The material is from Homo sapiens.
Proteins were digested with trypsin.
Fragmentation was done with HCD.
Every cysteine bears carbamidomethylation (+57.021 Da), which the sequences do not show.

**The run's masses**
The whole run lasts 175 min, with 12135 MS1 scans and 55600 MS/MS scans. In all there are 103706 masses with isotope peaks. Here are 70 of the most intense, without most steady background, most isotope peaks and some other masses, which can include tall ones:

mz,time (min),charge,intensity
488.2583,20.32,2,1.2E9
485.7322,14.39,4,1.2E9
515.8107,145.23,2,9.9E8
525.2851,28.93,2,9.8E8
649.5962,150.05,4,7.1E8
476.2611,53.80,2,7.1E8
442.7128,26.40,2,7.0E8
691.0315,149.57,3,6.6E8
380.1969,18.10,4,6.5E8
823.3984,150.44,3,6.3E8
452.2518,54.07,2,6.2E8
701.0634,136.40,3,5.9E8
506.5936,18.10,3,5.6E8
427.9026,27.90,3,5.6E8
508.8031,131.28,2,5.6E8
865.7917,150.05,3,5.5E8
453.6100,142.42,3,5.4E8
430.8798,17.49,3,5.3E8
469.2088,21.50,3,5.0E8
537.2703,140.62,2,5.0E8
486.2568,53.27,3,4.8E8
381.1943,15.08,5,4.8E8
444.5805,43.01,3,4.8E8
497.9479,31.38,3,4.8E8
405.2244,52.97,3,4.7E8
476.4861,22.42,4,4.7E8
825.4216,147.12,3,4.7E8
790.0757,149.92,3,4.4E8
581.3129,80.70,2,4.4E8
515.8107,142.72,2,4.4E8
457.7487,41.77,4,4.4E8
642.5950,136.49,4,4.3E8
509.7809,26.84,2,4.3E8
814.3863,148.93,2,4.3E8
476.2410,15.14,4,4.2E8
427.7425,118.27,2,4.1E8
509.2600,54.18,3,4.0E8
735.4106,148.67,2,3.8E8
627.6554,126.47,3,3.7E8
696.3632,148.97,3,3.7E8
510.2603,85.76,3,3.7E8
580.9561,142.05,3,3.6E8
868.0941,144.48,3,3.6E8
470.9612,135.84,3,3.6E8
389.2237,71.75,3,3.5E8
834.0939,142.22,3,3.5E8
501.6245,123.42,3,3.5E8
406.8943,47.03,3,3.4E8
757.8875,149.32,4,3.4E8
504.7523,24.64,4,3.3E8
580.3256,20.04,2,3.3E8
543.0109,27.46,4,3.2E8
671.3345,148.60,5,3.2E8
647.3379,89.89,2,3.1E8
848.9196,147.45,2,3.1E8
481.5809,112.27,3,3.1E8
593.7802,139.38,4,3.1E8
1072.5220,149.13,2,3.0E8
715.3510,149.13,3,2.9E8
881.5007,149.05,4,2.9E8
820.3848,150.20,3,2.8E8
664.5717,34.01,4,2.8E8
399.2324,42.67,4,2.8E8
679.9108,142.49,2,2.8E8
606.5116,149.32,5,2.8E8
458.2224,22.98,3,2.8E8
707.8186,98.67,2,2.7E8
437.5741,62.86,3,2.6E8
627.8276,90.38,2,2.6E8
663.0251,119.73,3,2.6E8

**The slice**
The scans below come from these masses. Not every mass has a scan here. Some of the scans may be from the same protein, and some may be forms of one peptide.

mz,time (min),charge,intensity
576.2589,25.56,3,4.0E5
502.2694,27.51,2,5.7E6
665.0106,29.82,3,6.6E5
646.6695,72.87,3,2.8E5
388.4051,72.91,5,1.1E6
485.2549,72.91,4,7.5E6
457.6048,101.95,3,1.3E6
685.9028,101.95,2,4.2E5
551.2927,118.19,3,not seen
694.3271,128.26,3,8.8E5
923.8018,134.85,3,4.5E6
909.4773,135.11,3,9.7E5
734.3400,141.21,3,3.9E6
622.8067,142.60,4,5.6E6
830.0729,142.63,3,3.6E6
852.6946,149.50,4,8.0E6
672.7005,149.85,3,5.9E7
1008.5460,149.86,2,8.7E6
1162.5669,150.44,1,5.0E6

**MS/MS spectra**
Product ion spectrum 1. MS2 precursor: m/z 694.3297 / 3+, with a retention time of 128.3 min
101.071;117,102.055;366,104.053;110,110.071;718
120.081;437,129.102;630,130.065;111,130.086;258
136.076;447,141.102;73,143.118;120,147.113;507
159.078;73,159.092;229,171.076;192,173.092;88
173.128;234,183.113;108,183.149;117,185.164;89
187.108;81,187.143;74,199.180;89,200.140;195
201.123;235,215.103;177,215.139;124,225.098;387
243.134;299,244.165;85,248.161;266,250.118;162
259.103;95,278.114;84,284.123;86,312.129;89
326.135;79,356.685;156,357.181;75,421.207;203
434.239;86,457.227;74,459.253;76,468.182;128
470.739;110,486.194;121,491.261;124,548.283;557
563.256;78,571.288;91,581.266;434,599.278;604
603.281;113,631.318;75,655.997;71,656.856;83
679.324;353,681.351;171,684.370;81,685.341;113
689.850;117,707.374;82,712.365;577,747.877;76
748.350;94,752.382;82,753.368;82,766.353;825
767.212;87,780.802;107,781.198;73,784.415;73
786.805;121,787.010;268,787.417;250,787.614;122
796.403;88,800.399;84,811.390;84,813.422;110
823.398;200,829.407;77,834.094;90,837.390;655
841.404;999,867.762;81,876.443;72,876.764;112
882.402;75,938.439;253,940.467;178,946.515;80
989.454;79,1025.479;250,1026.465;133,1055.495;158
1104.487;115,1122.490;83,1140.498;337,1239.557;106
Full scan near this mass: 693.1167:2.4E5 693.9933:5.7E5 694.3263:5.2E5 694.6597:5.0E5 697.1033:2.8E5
Proposed peptide: SHSSSILEVDSTASMGGWTK picked at isotope +1
Certainty: high
From: Ubiquitin carboxyl-terminal hydrolase 54 (USP54, Q70EL1)
Assignments:
| m/z | ion |
|---|---|
| 102.055 | E immonium |
| 104.053 | M immonium |
| 110.071 | H immonium |
| 129.102 | y1-H2O |
| 130.086 | y1-NH3 |
| 147.113 | y1 |
| 159.078 | internal AS |
| 159.092 | W immonium |
| 173.092 | internal TA |
| 173.128 | internal SI-CO |
| 183.113 | internal SI-H2O |
| 187.108 | internal VD-CO |
| 201.123 | internal SI |
| 215.103 | internal VD |
| 215.139 | internal LE-CO |
| 225.098 | b2 |
| 243.134 | internal LE |
| 248.161 | y2 |
| 312.129 | b3 |
| 356.685 | b7++ |
| 421.207 | b8++ |
| 434.239 | y3 |
| 457.227 | internal LEVD |
| 468.182 | b5-H2O |
| 470.739 | b9++ |
| 486.194 | b5 |
| 491.261 | y4 |
| 548.283 | y5 |
| 581.266 | b6-H2O |
| 599.278 | b6 |
| 679.324 | y6 |
| 684.370 | a7 |
| 712.365 | b7 |
| 748.350 | y7-H2O |
| 766.353 | y7 |
| 823.398 | b8-H2O |
| 837.390 | y8 |
| 841.404 | b8 |
| 938.439 | y9 |
| 940.467 | b9 |
| 1025.479 | y10 |
| 1055.495 | b10 |
| 1122.490 | y11-H2O |
| 1140.498 | y11 |
| 1239.557 | y12 |

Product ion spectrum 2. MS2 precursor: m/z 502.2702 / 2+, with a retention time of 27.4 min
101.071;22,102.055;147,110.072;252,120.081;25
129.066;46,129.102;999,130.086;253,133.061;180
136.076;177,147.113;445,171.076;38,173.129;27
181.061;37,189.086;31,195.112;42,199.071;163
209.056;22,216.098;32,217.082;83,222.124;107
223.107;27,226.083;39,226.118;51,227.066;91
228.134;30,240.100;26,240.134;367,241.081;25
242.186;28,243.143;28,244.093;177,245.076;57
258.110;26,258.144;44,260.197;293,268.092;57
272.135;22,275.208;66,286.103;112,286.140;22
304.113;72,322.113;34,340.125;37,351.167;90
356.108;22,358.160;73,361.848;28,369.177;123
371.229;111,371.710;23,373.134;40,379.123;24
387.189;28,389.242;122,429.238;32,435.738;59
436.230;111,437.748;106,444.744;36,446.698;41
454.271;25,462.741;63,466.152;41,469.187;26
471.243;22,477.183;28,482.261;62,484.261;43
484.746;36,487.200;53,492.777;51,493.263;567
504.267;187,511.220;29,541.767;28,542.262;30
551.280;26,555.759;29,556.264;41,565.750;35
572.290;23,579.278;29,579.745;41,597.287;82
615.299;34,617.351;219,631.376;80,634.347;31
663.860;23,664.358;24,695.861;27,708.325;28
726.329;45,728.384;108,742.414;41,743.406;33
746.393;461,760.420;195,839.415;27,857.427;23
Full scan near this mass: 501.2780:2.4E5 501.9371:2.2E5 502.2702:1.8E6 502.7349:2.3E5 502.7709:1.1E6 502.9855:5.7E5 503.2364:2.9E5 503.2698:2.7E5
Proposed peptide: EKELDELK
Certainty: high
From: Sodium/potassium-transporting ATPase subunit alpha-2 (ATP1A2, P50993)
Assignments:
| m/z | ion |
|---|---|
| 102.055 | a1 |
| 129.102 | y1-H2O |
| 130.086 | y1-NH3 |
| 147.113 | y1 |
| 217.082 | internal DE-CO |
| 227.066 | internal DE-H2O |
| 240.134 | b2-H2O |
| 242.186 | y2-H2O |
| 245.076 | internal DE |
| 258.144 | b2 |
| 260.197 | y2 |
| 358.160 | internal ELD |
| 369.177 | b3-H2O |
| 371.229 | y3-H2O |
| 387.189 | b3 |
| 389.242 | y3 |
| 429.238 | y7-NH3++ |
| 437.748 | y7++ |
| 471.243 | internal LDEL |
| 482.261 | b4-H2O |
| 493.263 | precursor-H2O++ |
| 504.267 | y4 |
| 597.287 | b5-H2O |
| 615.299 | b5 |
| 617.351 | y5 |
| 726.329 | b6-H2O |
| 728.384 | y6-H2O |
| 746.393 | y6 |
| 839.415 | b7-H2O |
| 857.427 | b7 |

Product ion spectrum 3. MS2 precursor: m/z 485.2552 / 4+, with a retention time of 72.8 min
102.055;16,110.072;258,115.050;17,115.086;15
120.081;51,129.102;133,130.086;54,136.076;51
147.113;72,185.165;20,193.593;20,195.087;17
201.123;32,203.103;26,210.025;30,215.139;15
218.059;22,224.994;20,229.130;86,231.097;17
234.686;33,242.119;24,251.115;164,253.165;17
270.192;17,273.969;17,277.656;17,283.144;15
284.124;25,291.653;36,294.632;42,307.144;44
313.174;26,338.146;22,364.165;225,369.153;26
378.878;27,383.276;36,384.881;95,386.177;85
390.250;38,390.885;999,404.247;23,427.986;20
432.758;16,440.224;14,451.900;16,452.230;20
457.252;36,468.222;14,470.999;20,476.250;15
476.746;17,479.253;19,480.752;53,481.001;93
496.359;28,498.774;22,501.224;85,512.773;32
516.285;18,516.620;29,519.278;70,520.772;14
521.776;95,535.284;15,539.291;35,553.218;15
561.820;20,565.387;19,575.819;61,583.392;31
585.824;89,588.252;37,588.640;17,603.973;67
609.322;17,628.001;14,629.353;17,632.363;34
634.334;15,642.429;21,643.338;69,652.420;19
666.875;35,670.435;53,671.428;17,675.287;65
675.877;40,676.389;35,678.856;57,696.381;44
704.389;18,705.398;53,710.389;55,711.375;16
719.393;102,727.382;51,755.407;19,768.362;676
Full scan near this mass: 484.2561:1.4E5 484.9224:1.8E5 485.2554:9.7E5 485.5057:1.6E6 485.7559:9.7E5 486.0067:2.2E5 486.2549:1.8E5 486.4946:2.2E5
Proposed peptide: GGDRVPADLRIISSHGCK
Certainty: high
From: Sodium/potassium-transporting ATPase subunit alpha-2 (ATP1A2, P50993)
Assignments:
| m/z | ion |
|---|---|
| 110.072 | H immonium |
| 115.050 | b2 |
| 129.102 | y1-H2O |
| 130.086 | y1-NH3 |
| 147.113 | y1 |
| 193.593 | b4++ |
| 195.087 | internal HG |
| 201.123 | internal IS |
| 218.059 | internal GC |
| 251.115 | y4++ |
| 270.192 | internal LR |
| 284.124 | internal PAD |
| 291.653 | b6++ |
| 294.632 | y5++ |
| 307.144 | y2 |
| 338.146 | y6++ |
| 364.165 | y3 |
| 369.153 | b4-NH3 |
| 383.276 | internal LRI |
| 386.177 | b4 |
| 390.885 | y10+++ |
| 427.986 | y15++++ |
| 468.222 | b5-NH3 |
| 470.999 | y17++++ |
| 480.752 | precursor-H2O++++ |
| 481.001 | precursor-NH3++++ |
| 496.359 | internal LRII |
| 501.224 | y4 |
| 519.278 | b10++ |
| 520.772 | y9-NH3++ |
| 575.819 | b11++ |
| 585.824 | y10++ |
| 588.252 | y5 |
| 632.363 | b12++ |
| 634.334 | y11-H2O++ |
| 643.338 | y11++ |
| 666.875 | b13-H2O++ |
| 675.287 | y6 |
| 675.877 | b13++ |
| 678.856 | y12++ |
| 710.389 | b14-H2O++ |
| 719.393 | b14++ |
| 727.382 | y13++ |
| 768.362 | b8 |

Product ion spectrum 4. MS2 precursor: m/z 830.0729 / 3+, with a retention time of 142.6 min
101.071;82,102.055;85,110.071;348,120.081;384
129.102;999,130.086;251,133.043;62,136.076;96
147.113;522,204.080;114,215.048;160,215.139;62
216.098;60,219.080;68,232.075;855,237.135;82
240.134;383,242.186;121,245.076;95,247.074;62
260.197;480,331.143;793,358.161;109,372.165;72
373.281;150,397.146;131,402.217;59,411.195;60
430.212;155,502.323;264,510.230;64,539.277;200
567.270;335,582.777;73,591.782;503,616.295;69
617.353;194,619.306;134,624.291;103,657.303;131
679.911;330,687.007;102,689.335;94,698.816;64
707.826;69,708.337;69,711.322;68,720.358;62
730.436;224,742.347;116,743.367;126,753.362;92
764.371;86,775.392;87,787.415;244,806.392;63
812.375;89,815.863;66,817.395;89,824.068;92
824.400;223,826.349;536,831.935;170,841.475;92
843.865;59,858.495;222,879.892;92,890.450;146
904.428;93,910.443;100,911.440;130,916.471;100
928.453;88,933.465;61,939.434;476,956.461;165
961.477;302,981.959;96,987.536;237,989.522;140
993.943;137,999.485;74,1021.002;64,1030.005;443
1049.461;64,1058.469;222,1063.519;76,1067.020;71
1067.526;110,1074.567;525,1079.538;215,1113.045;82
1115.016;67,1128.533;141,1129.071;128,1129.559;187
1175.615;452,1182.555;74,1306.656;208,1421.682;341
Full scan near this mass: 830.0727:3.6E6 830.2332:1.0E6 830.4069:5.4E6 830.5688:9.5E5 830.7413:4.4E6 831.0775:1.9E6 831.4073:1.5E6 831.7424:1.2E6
Proposed peptide: ACVVHGSDLKDMTSEQLDEILK
Certainty: high
From: Sodium/potassium-transporting ATPase subunit alpha-2 (ATP1A2, P50993)
Assignments:
| m/z | ion |
|---|---|
| 101.071 | Q immonium |
| 102.055 | E immonium |
| 110.071 | H immonium |
| 129.102 | y1-H2O |
| 130.086 | y1-NH3 |
| 133.043 | C(cam) immonium |
| 147.113 | y1 |
| 204.080 | a2 |
| 219.080 | internal DM-CO |
| 232.075 | b2 |
| 237.135 | internal VH |
| 242.186 | y2-H2O |
| 245.076 | internal DE |
| 247.074 | internal DM |
| 260.197 | y2 |
| 331.143 | b3 |
| 358.161 | internal LDE |
| 373.281 | y3 |
| 397.146 | internal HGSD |
| 402.217 | a4 |
| 430.212 | b4 |
| 502.323 | y4 |
| 539.277 | a5 |
| 567.270 | b5 |
| 582.777 | b11-H2O++ |
| 591.782 | b11++ |
| 617.353 | y5 |
| 624.291 | b6 |
| 657.303 | b12++ |
| 698.816 | b13-H2O++ |
| 707.826 | b13++ |
| 711.322 | b7 |
| 730.436 | y6 |
| 775.392 | y13++ |
| 806.392 | y21+++ |
| 815.863 | b15++ |
| 824.068 | precursor-H2O+++ |
| 824.400 | precursor-NH3+++ |
| 826.349 | b8 |
| 831.935 | y14++ |
| 858.495 | y7 |
| 879.892 | b16++ |
| 911.440 | a9 |
| 939.434 | b9 |
| 961.477 | y17++ |
| 987.536 | y8 |
| 993.943 | b18++ |
| 1021.002 | y18-H2O++ |
| 1030.005 | y18++ |
| 1049.461 | b19-H2O++ |
| 1058.469 | b19++ |
| 1067.526 | b10 |
| 1074.567 | y9 |
| 1079.538 | y19++ |
| 1115.016 | b20++ |
| 1129.071 | y20++ |
| 1175.615 | y10 |
| 1182.555 | b11 |
| 1306.656 | y11 |
| 1421.682 | y12 |

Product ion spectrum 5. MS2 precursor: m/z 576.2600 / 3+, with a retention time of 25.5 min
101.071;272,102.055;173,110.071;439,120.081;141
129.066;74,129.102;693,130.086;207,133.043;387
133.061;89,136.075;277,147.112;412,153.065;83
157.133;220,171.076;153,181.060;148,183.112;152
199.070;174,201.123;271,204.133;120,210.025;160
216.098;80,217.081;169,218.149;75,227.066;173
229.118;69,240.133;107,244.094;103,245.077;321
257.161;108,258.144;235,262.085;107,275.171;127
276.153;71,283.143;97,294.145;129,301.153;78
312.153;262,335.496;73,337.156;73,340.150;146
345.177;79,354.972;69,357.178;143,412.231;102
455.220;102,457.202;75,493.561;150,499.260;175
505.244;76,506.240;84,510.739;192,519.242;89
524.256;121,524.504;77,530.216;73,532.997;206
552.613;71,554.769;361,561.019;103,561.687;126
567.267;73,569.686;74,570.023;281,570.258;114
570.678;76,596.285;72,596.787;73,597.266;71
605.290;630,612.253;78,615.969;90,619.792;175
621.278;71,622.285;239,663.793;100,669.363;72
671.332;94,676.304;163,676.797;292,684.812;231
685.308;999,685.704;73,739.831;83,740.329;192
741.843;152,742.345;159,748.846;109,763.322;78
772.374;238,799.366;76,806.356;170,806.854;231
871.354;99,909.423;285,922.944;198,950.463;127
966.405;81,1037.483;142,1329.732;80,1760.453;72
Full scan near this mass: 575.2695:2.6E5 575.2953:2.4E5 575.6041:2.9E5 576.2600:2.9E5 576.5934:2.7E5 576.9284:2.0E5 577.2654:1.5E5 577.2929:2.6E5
Proposed peptide: EDICTAQHCISHQK
Certainty: high
From: Ubiquitin carboxyl-terminal hydrolase 54 (USP54, Q70EL1)
Assignments:
| m/z | ion |
|---|---|
| 101.071 | Q immonium |
| 102.055 | a1 |
| 110.071 | H immonium |
| 129.102 | y1-H2O |
| 130.086 | y1-NH3 |
| 133.043 | C(cam) immonium |
| 147.112 | y1 |
| 183.112 | internal IS-H2O |
| 201.123 | internal IS |
| 217.081 | a2 |
| 227.066 | b2-H2O |
| 229.118 | internal DI |
| 245.077 | b2 |
| 257.161 | y2-H2O |
| 258.144 | y2-NH3 |
| 262.085 | internal CT |
| 275.171 | y2 |
| 340.150 | b3-H2O |
| 412.231 | y3 |
| 455.220 | y7++ |
| 499.260 | y4 |
| 510.739 | y8-NH3++ |
| 519.242 | y8++ |
| 554.769 | y9++ |
| 570.258 | precursor-H2O+++ |
| 596.285 | y10-H2O++ |
| 596.787 | y10-NH3++ |
| 605.290 | y10++ |
| 676.304 | y11-H2O++ |
| 676.797 | y11-NH3++ |
| 685.308 | y11++ |
| 741.843 | y12++ |
| 742.345 | y12++ isotope |
| 772.374 | y6 |
| 799.366 | y13++ |
| 909.423 | y7 |
| 1037.483 | y8 |

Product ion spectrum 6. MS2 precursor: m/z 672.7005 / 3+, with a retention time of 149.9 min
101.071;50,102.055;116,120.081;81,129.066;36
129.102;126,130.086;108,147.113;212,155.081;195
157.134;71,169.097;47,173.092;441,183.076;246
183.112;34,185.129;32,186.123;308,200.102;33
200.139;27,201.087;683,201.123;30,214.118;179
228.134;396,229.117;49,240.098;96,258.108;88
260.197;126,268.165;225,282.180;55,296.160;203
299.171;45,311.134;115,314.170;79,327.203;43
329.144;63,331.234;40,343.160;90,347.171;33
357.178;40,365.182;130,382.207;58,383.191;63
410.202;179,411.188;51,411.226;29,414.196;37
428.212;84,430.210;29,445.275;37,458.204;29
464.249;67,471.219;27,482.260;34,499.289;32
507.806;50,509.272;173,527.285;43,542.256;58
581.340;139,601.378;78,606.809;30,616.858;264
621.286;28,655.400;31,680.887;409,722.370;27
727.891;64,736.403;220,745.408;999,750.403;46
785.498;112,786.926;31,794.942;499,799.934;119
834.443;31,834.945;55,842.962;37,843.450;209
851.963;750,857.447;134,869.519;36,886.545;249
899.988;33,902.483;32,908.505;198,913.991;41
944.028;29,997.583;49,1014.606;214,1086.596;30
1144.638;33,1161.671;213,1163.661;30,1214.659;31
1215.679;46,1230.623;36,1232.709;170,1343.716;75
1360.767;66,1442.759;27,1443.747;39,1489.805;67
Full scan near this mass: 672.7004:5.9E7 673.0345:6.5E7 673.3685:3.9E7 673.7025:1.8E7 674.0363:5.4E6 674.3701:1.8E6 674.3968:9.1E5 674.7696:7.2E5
Proposed peptide: EAINVEQAFQTIARNALK
Certainty: high
From: Ras-related protein Rab-7a (RAB7A, P51149)
Assignments:
| m/z | ion |
|---|---|
| 101.071 | Q immonium |
| 102.055 | a1 |
| 120.081 | F immonium |
| 129.102 | y1-H2O |
| 130.086 | y1-NH3 |
| 147.113 | y1 |
| 157.134 | internal AI-CO |
| 173.092 | a2 |
| 183.076 | b2-H2O |
| 185.129 | internal AI |
| 186.123 | internal NV-CO |
| 200.102 | internal QA |
| 200.139 | internal IN-CO |
| 201.087 | b2 |
| 201.123 | internal VE-CO |
| 214.118 | internal NV |
| 228.134 | internal IN |
| 229.117 | internal VE |
| 240.098 | internal EQ-H2O |
| 258.108 | internal EQ |
| 260.197 | y2 |
| 296.160 | b3-H2O |
| 299.171 | internal AIN |
| 311.134 | internal EQA-H2O |
| 314.170 | b3 |
| 327.203 | internal INV |
| 329.144 | internal EQA |
| 331.234 | y3 |
| 343.160 | internal NVE |
| 347.171 | internal QAF |
| 357.178 | internal VEQ |
| 410.202 | b4-H2O |
| 411.188 | b4-NH3 |
| 428.212 | b4 |
| 445.275 | y4 |
| 471.219 | internal NVEQ |
| 499.289 | y9-NH3++ |
| 507.806 | y9++ |
| 509.272 | b5-H2O |
| 527.285 | b5 |
| 581.340 | y10++ |
| 601.378 | y5 |
| 616.858 | y11++ |
| 680.887 | y12++ |
| 736.403 | y13-H2O++ |
| 745.408 | y13++ |
| 785.498 | y7 |
| 794.942 | y14++ |
| 842.962 | y15-H2O++ |
| 851.963 | y15++ |
| 869.519 | y8-NH3 |
| 886.545 | y8 |
| 899.988 | y16-NH3++ |
| 908.505 | y16++ |
| 944.028 | y17++ |
| 997.583 | y9-NH3 |
| 1014.606 | y9 |
| 1144.638 | y10-NH3 |
| 1161.671 | y10 |
| 1215.679 | y11-NH3 |
| 1232.709 | y11 |
| 1360.767 | y12 |
| 1489.805 | y13 |

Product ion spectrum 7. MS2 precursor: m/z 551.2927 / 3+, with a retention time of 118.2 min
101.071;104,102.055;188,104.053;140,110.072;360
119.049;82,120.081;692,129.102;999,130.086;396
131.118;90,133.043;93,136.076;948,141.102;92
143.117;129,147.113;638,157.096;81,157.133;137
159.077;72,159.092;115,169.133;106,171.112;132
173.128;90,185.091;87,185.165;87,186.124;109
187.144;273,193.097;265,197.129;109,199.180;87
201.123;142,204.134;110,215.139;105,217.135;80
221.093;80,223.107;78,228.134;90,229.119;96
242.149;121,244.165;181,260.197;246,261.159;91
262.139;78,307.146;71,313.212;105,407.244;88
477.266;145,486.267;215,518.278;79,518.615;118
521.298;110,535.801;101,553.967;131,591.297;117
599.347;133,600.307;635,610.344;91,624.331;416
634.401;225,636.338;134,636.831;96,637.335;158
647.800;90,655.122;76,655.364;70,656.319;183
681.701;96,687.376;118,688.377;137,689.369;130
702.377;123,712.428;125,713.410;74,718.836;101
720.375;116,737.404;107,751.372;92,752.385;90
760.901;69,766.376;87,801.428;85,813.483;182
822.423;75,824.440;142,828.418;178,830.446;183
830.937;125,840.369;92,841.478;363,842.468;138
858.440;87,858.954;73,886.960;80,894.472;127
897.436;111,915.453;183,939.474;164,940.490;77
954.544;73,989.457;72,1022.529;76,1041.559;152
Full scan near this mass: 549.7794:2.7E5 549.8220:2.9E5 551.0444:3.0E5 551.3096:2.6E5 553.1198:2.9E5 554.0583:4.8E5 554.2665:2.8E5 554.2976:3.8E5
Proposed peptide: RESLNIDSIFSKDK
Certainty: high
From: Ubiquitin carboxyl-terminal hydrolase 54 (USP54, Q70EL1)
Assignments:
| m/z | ion |
|---|---|
| 102.055 | E immonium |
| 120.081 | F immonium |
| 129.102 | y1-H2O |
| 130.086 | y1-NH3 |
| 147.113 | y1 |
| 262.139 | y2 |
| 477.266 | y4 |
| 486.267 | b4 |
| 600.307 | b5 |
| 624.331 | y5 |
| 824.440 | y7 |
| 828.418 | b7 |
| 897.436 | b8-H2O |
| 915.453 | b8 |
| 939.474 | y8 |

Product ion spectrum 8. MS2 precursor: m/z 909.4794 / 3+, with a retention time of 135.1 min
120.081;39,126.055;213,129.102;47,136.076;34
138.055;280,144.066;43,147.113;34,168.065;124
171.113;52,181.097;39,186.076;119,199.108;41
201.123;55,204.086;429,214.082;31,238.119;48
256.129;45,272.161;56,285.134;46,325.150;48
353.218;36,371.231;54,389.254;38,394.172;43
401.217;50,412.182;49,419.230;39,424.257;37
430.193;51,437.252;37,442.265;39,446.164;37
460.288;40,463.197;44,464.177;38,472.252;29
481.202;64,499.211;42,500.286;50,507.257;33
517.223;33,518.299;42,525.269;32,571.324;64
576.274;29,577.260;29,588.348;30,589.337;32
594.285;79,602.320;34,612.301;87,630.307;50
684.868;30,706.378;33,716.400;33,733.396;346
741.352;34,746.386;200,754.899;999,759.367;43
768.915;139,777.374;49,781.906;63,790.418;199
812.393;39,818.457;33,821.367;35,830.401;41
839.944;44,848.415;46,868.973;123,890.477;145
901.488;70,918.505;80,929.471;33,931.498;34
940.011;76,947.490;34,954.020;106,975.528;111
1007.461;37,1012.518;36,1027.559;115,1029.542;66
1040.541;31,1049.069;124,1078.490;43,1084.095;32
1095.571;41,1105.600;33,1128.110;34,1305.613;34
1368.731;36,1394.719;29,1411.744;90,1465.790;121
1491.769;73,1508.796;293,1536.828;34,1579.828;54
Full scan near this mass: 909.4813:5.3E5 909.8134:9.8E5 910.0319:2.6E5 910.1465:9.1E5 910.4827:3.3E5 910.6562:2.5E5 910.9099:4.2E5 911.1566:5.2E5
Proposed peptide: SSGPTSLFAVTVAPPGAR(cit)QGQQQAGGKK
Certainty: low
Other contenders: SSGPTSLFAVTVAPPGARQ(deam)GQQQAGGKK (very low)
From: Heterogeneous nuclear ribonucleoprotein U (HNRNPU, Q00839), if the peptide is right
Assignments for the leading candidate:
| m/z | ion |
|---|---|
| 120.081 | F immonium |
| 129.102 | y1-H2O |
| 147.113 | y1 |
| 171.113 | internal AV |
| 181.097 | internal PT-H2O |
| 199.108 | internal PT |
| 201.123 | internal SL |
| 214.082 | b3-H2O |
| 238.119 | internal GPT-H2O |
| 256.129 | internal GPT |
| 272.161 | internal AVT |
| 371.231 | internal AVTV |
| 389.254 | y4 |
| 412.182 | b5-H2O |
| 419.230 | internal SLFA |
| 430.193 | b5 |
| 460.288 | y5 |
| 499.211 | b6-H2O |
| 517.223 | b6 |
| 571.324 | y6-NH3 |
| 588.348 | y6 |
| 612.301 | b7-H2O |
| 630.307 | b7 |
| 706.378 | y14++ |
| 716.400 | y7 |
| 746.386 | y15-NH3++ |
| 754.899 | y15++ |
| 759.367 | b8-H2O |
| 777.374 | b8 |
| 781.906 | y16-NH3++ |
| 790.418 | y16++ |
| 830.401 | b9-H2O |
| 839.944 | y17++ |
| 848.415 | b9 |
| 890.477 | y18++ |
| 901.488 | y9 |
| 929.471 | b10-H2O |
| 931.498 | y19-NH3++ |
| 940.011 | y19++ |
| 947.490 | b10 |
| 975.528 | y20++ |
| 1012.518 | y10-NH3 |
| 1029.542 | y10 |
| 1040.541 | y21-NH3++ |
| 1049.069 | y21++ |
| 1105.600 | y22++ |
| 1394.719 | b15-H2O |
| 1411.744 | y14 |
| 1491.769 | y15-NH3 |
| 1508.796 | y15 |
| 1579.828 | y16 |

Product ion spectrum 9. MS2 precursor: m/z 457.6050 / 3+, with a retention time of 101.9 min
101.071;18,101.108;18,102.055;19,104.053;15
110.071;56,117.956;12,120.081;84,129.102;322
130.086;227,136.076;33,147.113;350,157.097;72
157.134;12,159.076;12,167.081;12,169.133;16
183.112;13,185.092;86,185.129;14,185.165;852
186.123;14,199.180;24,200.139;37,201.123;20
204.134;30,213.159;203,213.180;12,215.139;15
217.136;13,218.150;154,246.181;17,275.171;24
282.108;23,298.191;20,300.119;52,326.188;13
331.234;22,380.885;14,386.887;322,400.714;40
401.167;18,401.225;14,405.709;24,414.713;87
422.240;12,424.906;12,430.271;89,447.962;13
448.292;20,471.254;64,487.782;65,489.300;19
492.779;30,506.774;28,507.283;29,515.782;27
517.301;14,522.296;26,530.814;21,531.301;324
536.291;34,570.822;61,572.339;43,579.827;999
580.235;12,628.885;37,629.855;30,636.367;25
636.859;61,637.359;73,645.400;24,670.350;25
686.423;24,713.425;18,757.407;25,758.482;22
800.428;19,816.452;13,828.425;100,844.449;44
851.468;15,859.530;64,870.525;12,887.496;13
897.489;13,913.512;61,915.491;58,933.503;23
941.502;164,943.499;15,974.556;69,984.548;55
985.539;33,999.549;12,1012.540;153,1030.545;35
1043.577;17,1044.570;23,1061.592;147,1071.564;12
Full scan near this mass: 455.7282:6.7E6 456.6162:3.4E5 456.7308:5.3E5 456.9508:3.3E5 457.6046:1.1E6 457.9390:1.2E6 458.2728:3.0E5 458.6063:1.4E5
Proposed peptide: VLPSDTLRSALAK
Certainty: high
From: Ubiquitin carboxyl-terminal hydrolase 54 (USP54, Q70EL1)
Assignments:
| m/z | ion |
|---|---|
| 101.108 | K immonium |
| 129.102 | y1-H2O |
| 130.086 | y1-NH3 |
| 147.113 | y1 |
| 157.097 | internal PS-CO |
| 157.134 | internal AL-CO |
| 159.076 | internal SA |
| 167.081 | internal PS-H2O |
| 185.092 | internal PS |
| 185.129 | internal AL |
| 185.165 | a2 |
| 200.139 | y2-H2O |
| 201.123 | y2-NH3 |
| 213.159 | b2 |
| 215.139 | internal TL |
| 218.150 | y2 |
| 282.108 | internal PSD-H2O |
| 300.119 | internal PSD |
| 331.234 | y3 |
| 386.887 | y11+++ |
| 401.167 | internal PSDT |
| 430.271 | y8++ |
| 487.782 | y9++ |
| 489.300 | y5 |
| 522.296 | y10-H2O++ |
| 531.301 | y10++ |
| 570.822 | y11-H2O++ |
| 579.827 | y11++ |
| 636.367 | y12++ |
| 645.400 | y6 |
| 670.350 | internal PSDTLR |
| 758.482 | y7 |
| 859.530 | y8 |
| 974.556 | y9 |
| 1043.577 | y10-H2O |
| 1044.570 | y10-NH3 |
| 1061.592 | y10 |

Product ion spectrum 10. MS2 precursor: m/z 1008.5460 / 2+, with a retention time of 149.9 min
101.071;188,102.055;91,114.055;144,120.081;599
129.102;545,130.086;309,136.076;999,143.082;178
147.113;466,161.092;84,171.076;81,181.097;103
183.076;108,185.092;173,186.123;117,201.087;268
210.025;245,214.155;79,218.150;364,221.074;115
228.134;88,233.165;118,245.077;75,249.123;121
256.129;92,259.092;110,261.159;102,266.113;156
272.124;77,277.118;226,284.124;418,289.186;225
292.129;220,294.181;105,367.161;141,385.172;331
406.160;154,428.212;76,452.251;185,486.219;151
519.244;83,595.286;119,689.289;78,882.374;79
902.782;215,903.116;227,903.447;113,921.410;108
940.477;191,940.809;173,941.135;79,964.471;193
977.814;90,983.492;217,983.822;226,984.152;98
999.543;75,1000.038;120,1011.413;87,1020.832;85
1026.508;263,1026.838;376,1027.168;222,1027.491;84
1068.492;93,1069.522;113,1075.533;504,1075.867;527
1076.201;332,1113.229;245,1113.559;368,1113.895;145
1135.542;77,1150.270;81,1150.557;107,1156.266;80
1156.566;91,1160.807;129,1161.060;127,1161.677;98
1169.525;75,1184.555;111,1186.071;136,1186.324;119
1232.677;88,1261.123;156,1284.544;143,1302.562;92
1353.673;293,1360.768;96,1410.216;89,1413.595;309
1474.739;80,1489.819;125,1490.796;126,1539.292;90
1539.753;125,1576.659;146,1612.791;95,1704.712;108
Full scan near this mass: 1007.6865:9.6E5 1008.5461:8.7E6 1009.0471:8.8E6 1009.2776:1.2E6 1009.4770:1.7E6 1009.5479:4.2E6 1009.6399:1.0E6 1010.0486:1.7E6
The same neutral mass as scan 6, at another charge and at about the same time. The peaks in common include that scan's b2, b4, y1, y10, y12 and y13.
Proposed peptide: EAINVEQAFQTIARNALK
Certainty: fairly high
From: Ras-related protein Rab-7a (RAB7A, P51149)
Assignments:
| m/z | ion |
|---|---|
| 101.071 | Q immonium |
| 102.055 | a1 |
| 120.081 | F immonium |
| 129.102 | y1-H2O |
| 130.086 | y1-NH3 |
| 147.113 | y1 |
| 183.076 | b2-H2O |
| 201.087 | b2 |
| 428.212 | b4 |
| 999.543 | precursor-H2O++ |
| 1000.038 | precursor-NH3++ |
| 1161.677 | y10 |
| 1360.768 | y12 |
| 1489.819 | y13 |

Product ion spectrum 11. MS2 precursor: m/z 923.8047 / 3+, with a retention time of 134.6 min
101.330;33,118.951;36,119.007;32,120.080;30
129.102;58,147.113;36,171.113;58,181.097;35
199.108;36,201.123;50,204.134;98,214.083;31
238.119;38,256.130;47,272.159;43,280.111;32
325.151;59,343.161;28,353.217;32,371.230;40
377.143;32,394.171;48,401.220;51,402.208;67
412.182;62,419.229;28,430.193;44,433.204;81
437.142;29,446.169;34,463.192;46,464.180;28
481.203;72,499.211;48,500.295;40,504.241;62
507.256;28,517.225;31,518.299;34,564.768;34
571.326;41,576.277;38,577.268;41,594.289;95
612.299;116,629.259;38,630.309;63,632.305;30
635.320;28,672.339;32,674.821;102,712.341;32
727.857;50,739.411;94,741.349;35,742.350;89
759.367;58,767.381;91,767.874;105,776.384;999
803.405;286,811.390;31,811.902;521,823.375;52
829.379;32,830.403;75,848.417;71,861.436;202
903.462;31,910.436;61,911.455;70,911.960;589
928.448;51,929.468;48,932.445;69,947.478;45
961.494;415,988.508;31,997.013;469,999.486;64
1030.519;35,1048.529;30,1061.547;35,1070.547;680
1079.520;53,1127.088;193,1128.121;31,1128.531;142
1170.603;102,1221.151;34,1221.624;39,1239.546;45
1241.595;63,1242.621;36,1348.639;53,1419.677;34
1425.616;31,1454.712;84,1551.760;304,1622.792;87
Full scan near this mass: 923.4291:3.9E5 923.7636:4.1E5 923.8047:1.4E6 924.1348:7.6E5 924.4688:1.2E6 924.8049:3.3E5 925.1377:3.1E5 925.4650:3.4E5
Proposed peptide: SSGPTSLFAVTVAPPGARQGQQQAGGDGK
Certainty: high
From: a variant or close relative of Heterogeneous nuclear ribonucleoprotein U (HNRNPU, Q00839)
Assignments:
| m/z | ion |
|---|---|
| 120.080 | F immonium |
| 129.102 | y1-H2O |
| 147.113 | y1 |
| 171.113 | internal AV |
| 181.097 | internal PT-H2O |
| 199.108 | internal PT |
| 201.123 | internal SL |
| 204.134 | y2 |
| 214.083 | b3-H2O |
| 238.119 | internal GPT-H2O |
| 256.130 | internal GPT |
| 272.159 | internal AVT |
| 343.161 | internal SGPT |
| 371.230 | internal AVTV |
| 412.182 | b5-H2O |
| 419.229 | internal SLFA |
| 430.193 | b5 |
| 433.204 | y5 |
| 499.211 | b6-H2O |
| 504.241 | y6 |
| 517.225 | b6 |
| 612.299 | b7-H2O |
| 630.309 | b7 |
| 632.305 | y7 |
| 727.857 | y15++ |
| 742.350 | y8-H2O |
| 759.367 | b8-H2O |
| 767.381 | y16-H2O++ |
| 767.874 | y16-NH3++ |
| 776.384 | y16++ |
| 811.902 | y17++ |
| 830.403 | b9-H2O |
| 848.417 | b9 |
| 861.436 | y18++ |
| 911.960 | y19++ |
| 929.468 | b10-H2O |
| 947.478 | b10 |
| 961.494 | y20++ |
| 988.508 | y21-NH3++ |
| 997.013 | y21++ |
| 1030.519 | b11-H2O |
| 1048.529 | b11 |
| 1061.547 | y22-H2O++ |
| 1070.547 | y22++ |
| 1127.088 | y23++ |
| 1170.603 | y24++ |
| 1454.712 | y15 |
| 1551.760 | y16 |
| 1622.792 | y17 |

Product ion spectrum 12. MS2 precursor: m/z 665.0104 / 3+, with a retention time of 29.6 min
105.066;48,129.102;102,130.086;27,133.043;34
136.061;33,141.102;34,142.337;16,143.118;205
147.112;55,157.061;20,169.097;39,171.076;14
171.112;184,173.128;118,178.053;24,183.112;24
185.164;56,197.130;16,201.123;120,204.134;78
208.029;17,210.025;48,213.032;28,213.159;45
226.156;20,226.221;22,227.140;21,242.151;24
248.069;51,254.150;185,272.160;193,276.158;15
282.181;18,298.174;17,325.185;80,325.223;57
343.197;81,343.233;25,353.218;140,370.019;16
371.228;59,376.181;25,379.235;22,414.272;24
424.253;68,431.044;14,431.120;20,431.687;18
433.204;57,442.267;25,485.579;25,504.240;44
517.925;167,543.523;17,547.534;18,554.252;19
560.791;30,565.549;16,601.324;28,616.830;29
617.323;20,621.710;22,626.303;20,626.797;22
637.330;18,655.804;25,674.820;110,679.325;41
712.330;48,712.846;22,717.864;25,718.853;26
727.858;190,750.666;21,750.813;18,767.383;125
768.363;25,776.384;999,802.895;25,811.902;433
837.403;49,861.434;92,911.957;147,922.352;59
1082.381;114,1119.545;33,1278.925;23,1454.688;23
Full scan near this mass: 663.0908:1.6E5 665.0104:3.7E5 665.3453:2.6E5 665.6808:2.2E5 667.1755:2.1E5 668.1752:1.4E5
Against scan 11, the neutral mass is about 776.38 Da lighter. The peaks in common include that scan's y5, y6, y15, y15++, y16++, y17++, y18++ and y19++.
Proposed peptide: AVTVAPPGARQGQQQAGGDGK
Certainty: high
From: a variant or close relative of Heterogeneous nuclear ribonucleoprotein U (HNRNPU, Q00839)
Assignments:
| m/z | ion |
|---|---|
| 129.102 | y1-H2O |
| 130.086 | y1-NH3 |
| 141.102 | internal AP-CO |
| 143.118 | a2 |
| 147.112 | y1 |
| 169.097 | internal AP |
| 171.112 | b2 |
| 173.128 | internal VT-CO |
| 183.112 | internal VT-H2O |
| 201.123 | internal VT |
| 204.134 | y2 |
| 254.150 | b3-H2O |
| 272.160 | b3 |
| 343.233 | a4 |
| 353.218 | b4-H2O |
| 371.228 | b4 |
| 376.181 | y4 |
| 414.272 | a5 |
| 424.253 | b5-H2O |
| 433.204 | y5 |
| 442.267 | b5 |
| 504.240 | y6 |
| 679.325 | y14++ |
| 718.853 | y15-H2O++ |
| 727.858 | y15++ |
| 767.383 | y16-H2O++ |
| 776.384 | y16++ |
| 802.895 | y17-H2O++ |
| 811.902 | y17++ |
| 861.434 | y18++ |
| 911.957 | y19++ |
| 1454.688 | y15 |

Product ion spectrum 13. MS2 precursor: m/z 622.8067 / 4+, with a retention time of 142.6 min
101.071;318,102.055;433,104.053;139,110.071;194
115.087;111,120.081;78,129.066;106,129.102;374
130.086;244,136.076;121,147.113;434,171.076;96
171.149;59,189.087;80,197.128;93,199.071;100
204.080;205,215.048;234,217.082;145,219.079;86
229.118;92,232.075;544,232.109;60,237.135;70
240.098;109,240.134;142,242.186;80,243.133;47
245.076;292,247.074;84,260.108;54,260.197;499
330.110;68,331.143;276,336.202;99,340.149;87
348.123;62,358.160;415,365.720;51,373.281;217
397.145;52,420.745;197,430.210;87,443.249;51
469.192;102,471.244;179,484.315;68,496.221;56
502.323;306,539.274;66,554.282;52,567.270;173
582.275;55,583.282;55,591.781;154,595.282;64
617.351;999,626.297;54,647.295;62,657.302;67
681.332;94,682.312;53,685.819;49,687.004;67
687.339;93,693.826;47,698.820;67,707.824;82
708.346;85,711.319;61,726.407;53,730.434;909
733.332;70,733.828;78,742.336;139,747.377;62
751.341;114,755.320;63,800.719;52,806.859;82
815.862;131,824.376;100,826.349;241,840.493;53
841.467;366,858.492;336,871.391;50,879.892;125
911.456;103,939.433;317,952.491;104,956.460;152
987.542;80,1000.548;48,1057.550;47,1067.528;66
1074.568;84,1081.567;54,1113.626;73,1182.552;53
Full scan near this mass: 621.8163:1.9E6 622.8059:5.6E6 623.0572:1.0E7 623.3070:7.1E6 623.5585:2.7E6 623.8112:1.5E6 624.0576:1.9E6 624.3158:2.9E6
The same neutral mass as scan 4, in a different charge state and at about the same time. Recurring here: that scan's y2, y3, y4, y5, y6, y7, y8 and y9.
Proposed peptide: ACVVHGSDLKDMTSEQLDEILK
Certainty: high
From: Sodium/potassium-transporting ATPase subunit alpha-2 (ATP1A2, P50993)
Assignments:
| m/z | ion |
|---|---|
| 101.071 | Q immonium |
| 102.055 | E immonium |
| 104.053 | M immonium |
| 110.071 | H immonium |
| 129.102 | y1-H2O |
| 130.086 | y1-NH3 |
| 147.113 | y1 |
| 171.076 | internal TS-H2O |
| 189.087 | internal TS |
| 199.071 | internal SE-H2O |
| 204.080 | a2 |
| 217.082 | internal SE |
| 219.079 | internal DM-CO |
| 229.118 | internal DL |
| 232.075 | b2 |
| 232.109 | internal CV-CO |
| 237.135 | internal VH |
| 242.186 | y2-H2O |
| 243.133 | internal EI |
| 245.076 | internal DE |
| 247.074 | internal DM |
| 260.108 | internal CV |
| 260.197 | y2 |
| 330.110 | internal DMT-H2O |
| 331.143 | b3 |
| 336.202 | internal VVH |
| 340.149 | internal LDE-H2O |
| 348.123 | internal DMT |
| 358.160 | internal LDE |
| 365.720 | y6++ |
| 373.281 | y3 |
| 397.145 | internal HGSD |
| 420.745 | y7-H2O++ |
| 430.210 | b4 |
| 471.244 | internal LDEI |
| 484.315 | y4-H2O |
| 502.323 | y4 |
| 539.274 | a5 |
| 567.270 | b5 |
| 591.781 | b11++ |
| 617.351 | y5 |
| 657.302 | b12++ |
| 687.004 | y18+++ |
| 687.339 | y18+++ isotope |
| 698.820 | b13-H2O++ |
| 707.824 | b13++ |
| 711.319 | b7 |
| 730.434 | y6 |
| 742.336 | b14-H2O++ |
| 751.341 | b14++ |
| 806.859 | b15-H2O++ |
| 815.862 | b15++ |
| 826.349 | b8 |
| 841.467 | y7-NH3 |
| 858.492 | y7 |
| 879.892 | b16++ |
| 939.433 | b9 |
| 987.542 | y8 |
| 1067.528 | b10 |
| 1074.568 | y9 |
| 1182.552 | b11 |

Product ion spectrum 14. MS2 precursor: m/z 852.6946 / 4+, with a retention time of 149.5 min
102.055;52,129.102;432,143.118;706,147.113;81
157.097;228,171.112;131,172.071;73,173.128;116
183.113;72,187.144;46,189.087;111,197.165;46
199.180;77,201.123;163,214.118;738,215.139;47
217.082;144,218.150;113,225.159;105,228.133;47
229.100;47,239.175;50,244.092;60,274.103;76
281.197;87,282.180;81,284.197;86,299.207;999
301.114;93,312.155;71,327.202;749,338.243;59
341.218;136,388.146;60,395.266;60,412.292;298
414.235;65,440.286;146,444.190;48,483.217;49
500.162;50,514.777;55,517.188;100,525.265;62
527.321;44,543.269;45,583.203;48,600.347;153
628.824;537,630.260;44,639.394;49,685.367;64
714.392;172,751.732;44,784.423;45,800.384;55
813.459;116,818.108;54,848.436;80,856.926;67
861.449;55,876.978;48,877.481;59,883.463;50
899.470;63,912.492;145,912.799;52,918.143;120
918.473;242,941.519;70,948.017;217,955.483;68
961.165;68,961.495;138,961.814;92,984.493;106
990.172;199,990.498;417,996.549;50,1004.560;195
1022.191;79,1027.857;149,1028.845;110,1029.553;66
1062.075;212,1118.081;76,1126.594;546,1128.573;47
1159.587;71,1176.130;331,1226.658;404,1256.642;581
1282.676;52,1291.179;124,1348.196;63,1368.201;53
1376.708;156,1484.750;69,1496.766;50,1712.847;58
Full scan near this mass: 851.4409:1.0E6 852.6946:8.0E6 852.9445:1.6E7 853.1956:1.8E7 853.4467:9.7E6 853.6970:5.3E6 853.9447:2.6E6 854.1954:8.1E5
Proposed peptide: GVGIISEGNETVEDIAARLNIPMSQVNPREAK
Certainty: high
From: Sodium/potassium-transporting ATPase subunit alpha-2 (ATP1A2, P50993)
Assignments:
| m/z | ion |
|---|---|
| 102.055 | E immonium |
| 129.102 | a2 |
| 143.118 | internal GI-CO |
| 147.113 | y1 |
| 157.097 | b2 |
| 171.112 | internal GI |
| 172.071 | internal GN |
| 189.087 | internal SE-CO |
| 201.123 | y2-NH3 |
| 214.118 | b3 |
| 217.082 | internal SE |
| 218.150 | y2 |
| 228.133 | internal LN |
| 229.100 | internal PM |
| 244.092 | internal NE |
| 274.103 | internal SEG |
| 284.197 | internal GII |
| 299.207 | a4 |
| 301.114 | internal EGN |
| 327.202 | b4 |
| 341.218 | internal LNI |
| 388.146 | internal SEGN |
| 412.292 | a5 |
| 440.286 | b5 |
| 444.190 | internal PMSQ |
| 514.777 | y9++ |
| 527.321 | b6 |
| 600.347 | y5 |
| 628.824 | y11++ |
| 685.367 | y12++ |
| 714.392 | y6 |
| 784.423 | y21+++ |
| 813.459 | y7 |
| 818.108 | y22+++ |
| 848.436 | precursor-NH3++++ |
| 876.978 | y15++ |
| 877.481 | y15++ isotope |
| 912.492 | y16++ |
| 918.143 | y25+++ |
| 918.473 | y25+++ isotope |
| 941.519 | y8 |
| 948.017 | y17++ |
| 961.165 | y26+++ |
| 961.495 | y26+++ isotope |
| 990.172 | y27+++ |
| 990.498 | y27+++ isotope |
| 1004.560 | y18++ |
| 1027.857 | y28+++ |
| 1062.075 | y19++ |
| 1118.081 | y20-NH3++ |
| 1126.594 | y20++ |
| 1159.587 | y10 |
| 1176.130 | y21++ |
| 1226.658 | y22++ |
| 1256.642 | y11 |
| 1282.676 | y23-NH3++ |
| 1291.179 | y23++ |
| 1348.196 | y24++ |
| 1368.201 | y25-NH3++ |
| 1376.708 | y25++ |
| 1484.750 | y27++ |

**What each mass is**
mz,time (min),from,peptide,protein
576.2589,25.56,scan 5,EDICTAQHCISHQK,USP54
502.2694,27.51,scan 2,EKELDELK,ATP1A2
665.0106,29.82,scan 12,AVTVAPPGARQGQQQAGGDGK,a variant or close relative of HNRNPU
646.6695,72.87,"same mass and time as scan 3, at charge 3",GGDRVPADLRIISSHGCK,ATP1A2
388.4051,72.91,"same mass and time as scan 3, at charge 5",GGDRVPADLRIISSHGCK,ATP1A2
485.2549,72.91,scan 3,GGDRVPADLRIISSHGCK,ATP1A2
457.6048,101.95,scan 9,VLPSDTLRSALAK,USP54
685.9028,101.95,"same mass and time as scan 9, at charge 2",VLPSDTLRSALAK,USP54
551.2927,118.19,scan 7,RESLNIDSIFSKDK,USP54
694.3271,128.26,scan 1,SHSSSILEVDSTASMGGWTK picked at isotope +1,USP54
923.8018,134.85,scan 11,SSGPTSLFAVTVAPPGARQGQQQAGGDGK,a variant or close relative of HNRNPU
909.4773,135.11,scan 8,SSGPTSLFAVTVAPPGAR(cit)QGQQQAGGKK (uncertain),"HNRNPU, if the peptide is right"
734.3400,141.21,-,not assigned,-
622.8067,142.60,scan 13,ACVVHGSDLKDMTSEQLDEILK,ATP1A2
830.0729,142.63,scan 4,ACVVHGSDLKDMTSEQLDEILK,ATP1A2
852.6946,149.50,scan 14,GVGIISEGNETVEDIAARLNIPMSQVNPREAK,ATP1A2
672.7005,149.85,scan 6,EAINVEQAFQTIARNALK,RAB7A
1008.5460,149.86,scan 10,EAINVEQAFQTIARNALK,RAB7A
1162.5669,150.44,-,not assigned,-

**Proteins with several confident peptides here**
- Scans 1, 5, 7 and 9: 4 peptides of Ubiquitin carboxyl-terminal hydrolase 54 (USP54, Q70EL1). These scans cover residues 93-105, 142-155, 580-593 and 707-726 of its 1684 residues.
- Scans 2, 3, 4, 13 and 14: 4 peptides of Sodium/potassium-transporting ATPase subunit alpha-2 (ATP1A2, P50993). These scans cover residues 27-34, 193-210 and 627-680 of its 1020 residues.
- Scans 11 and 12: 2 peptides of Heterogeneous nuclear ribonucleoprotein U (HNRNPU, Q00839) or of its close relatives. Scan 8 may belong here too.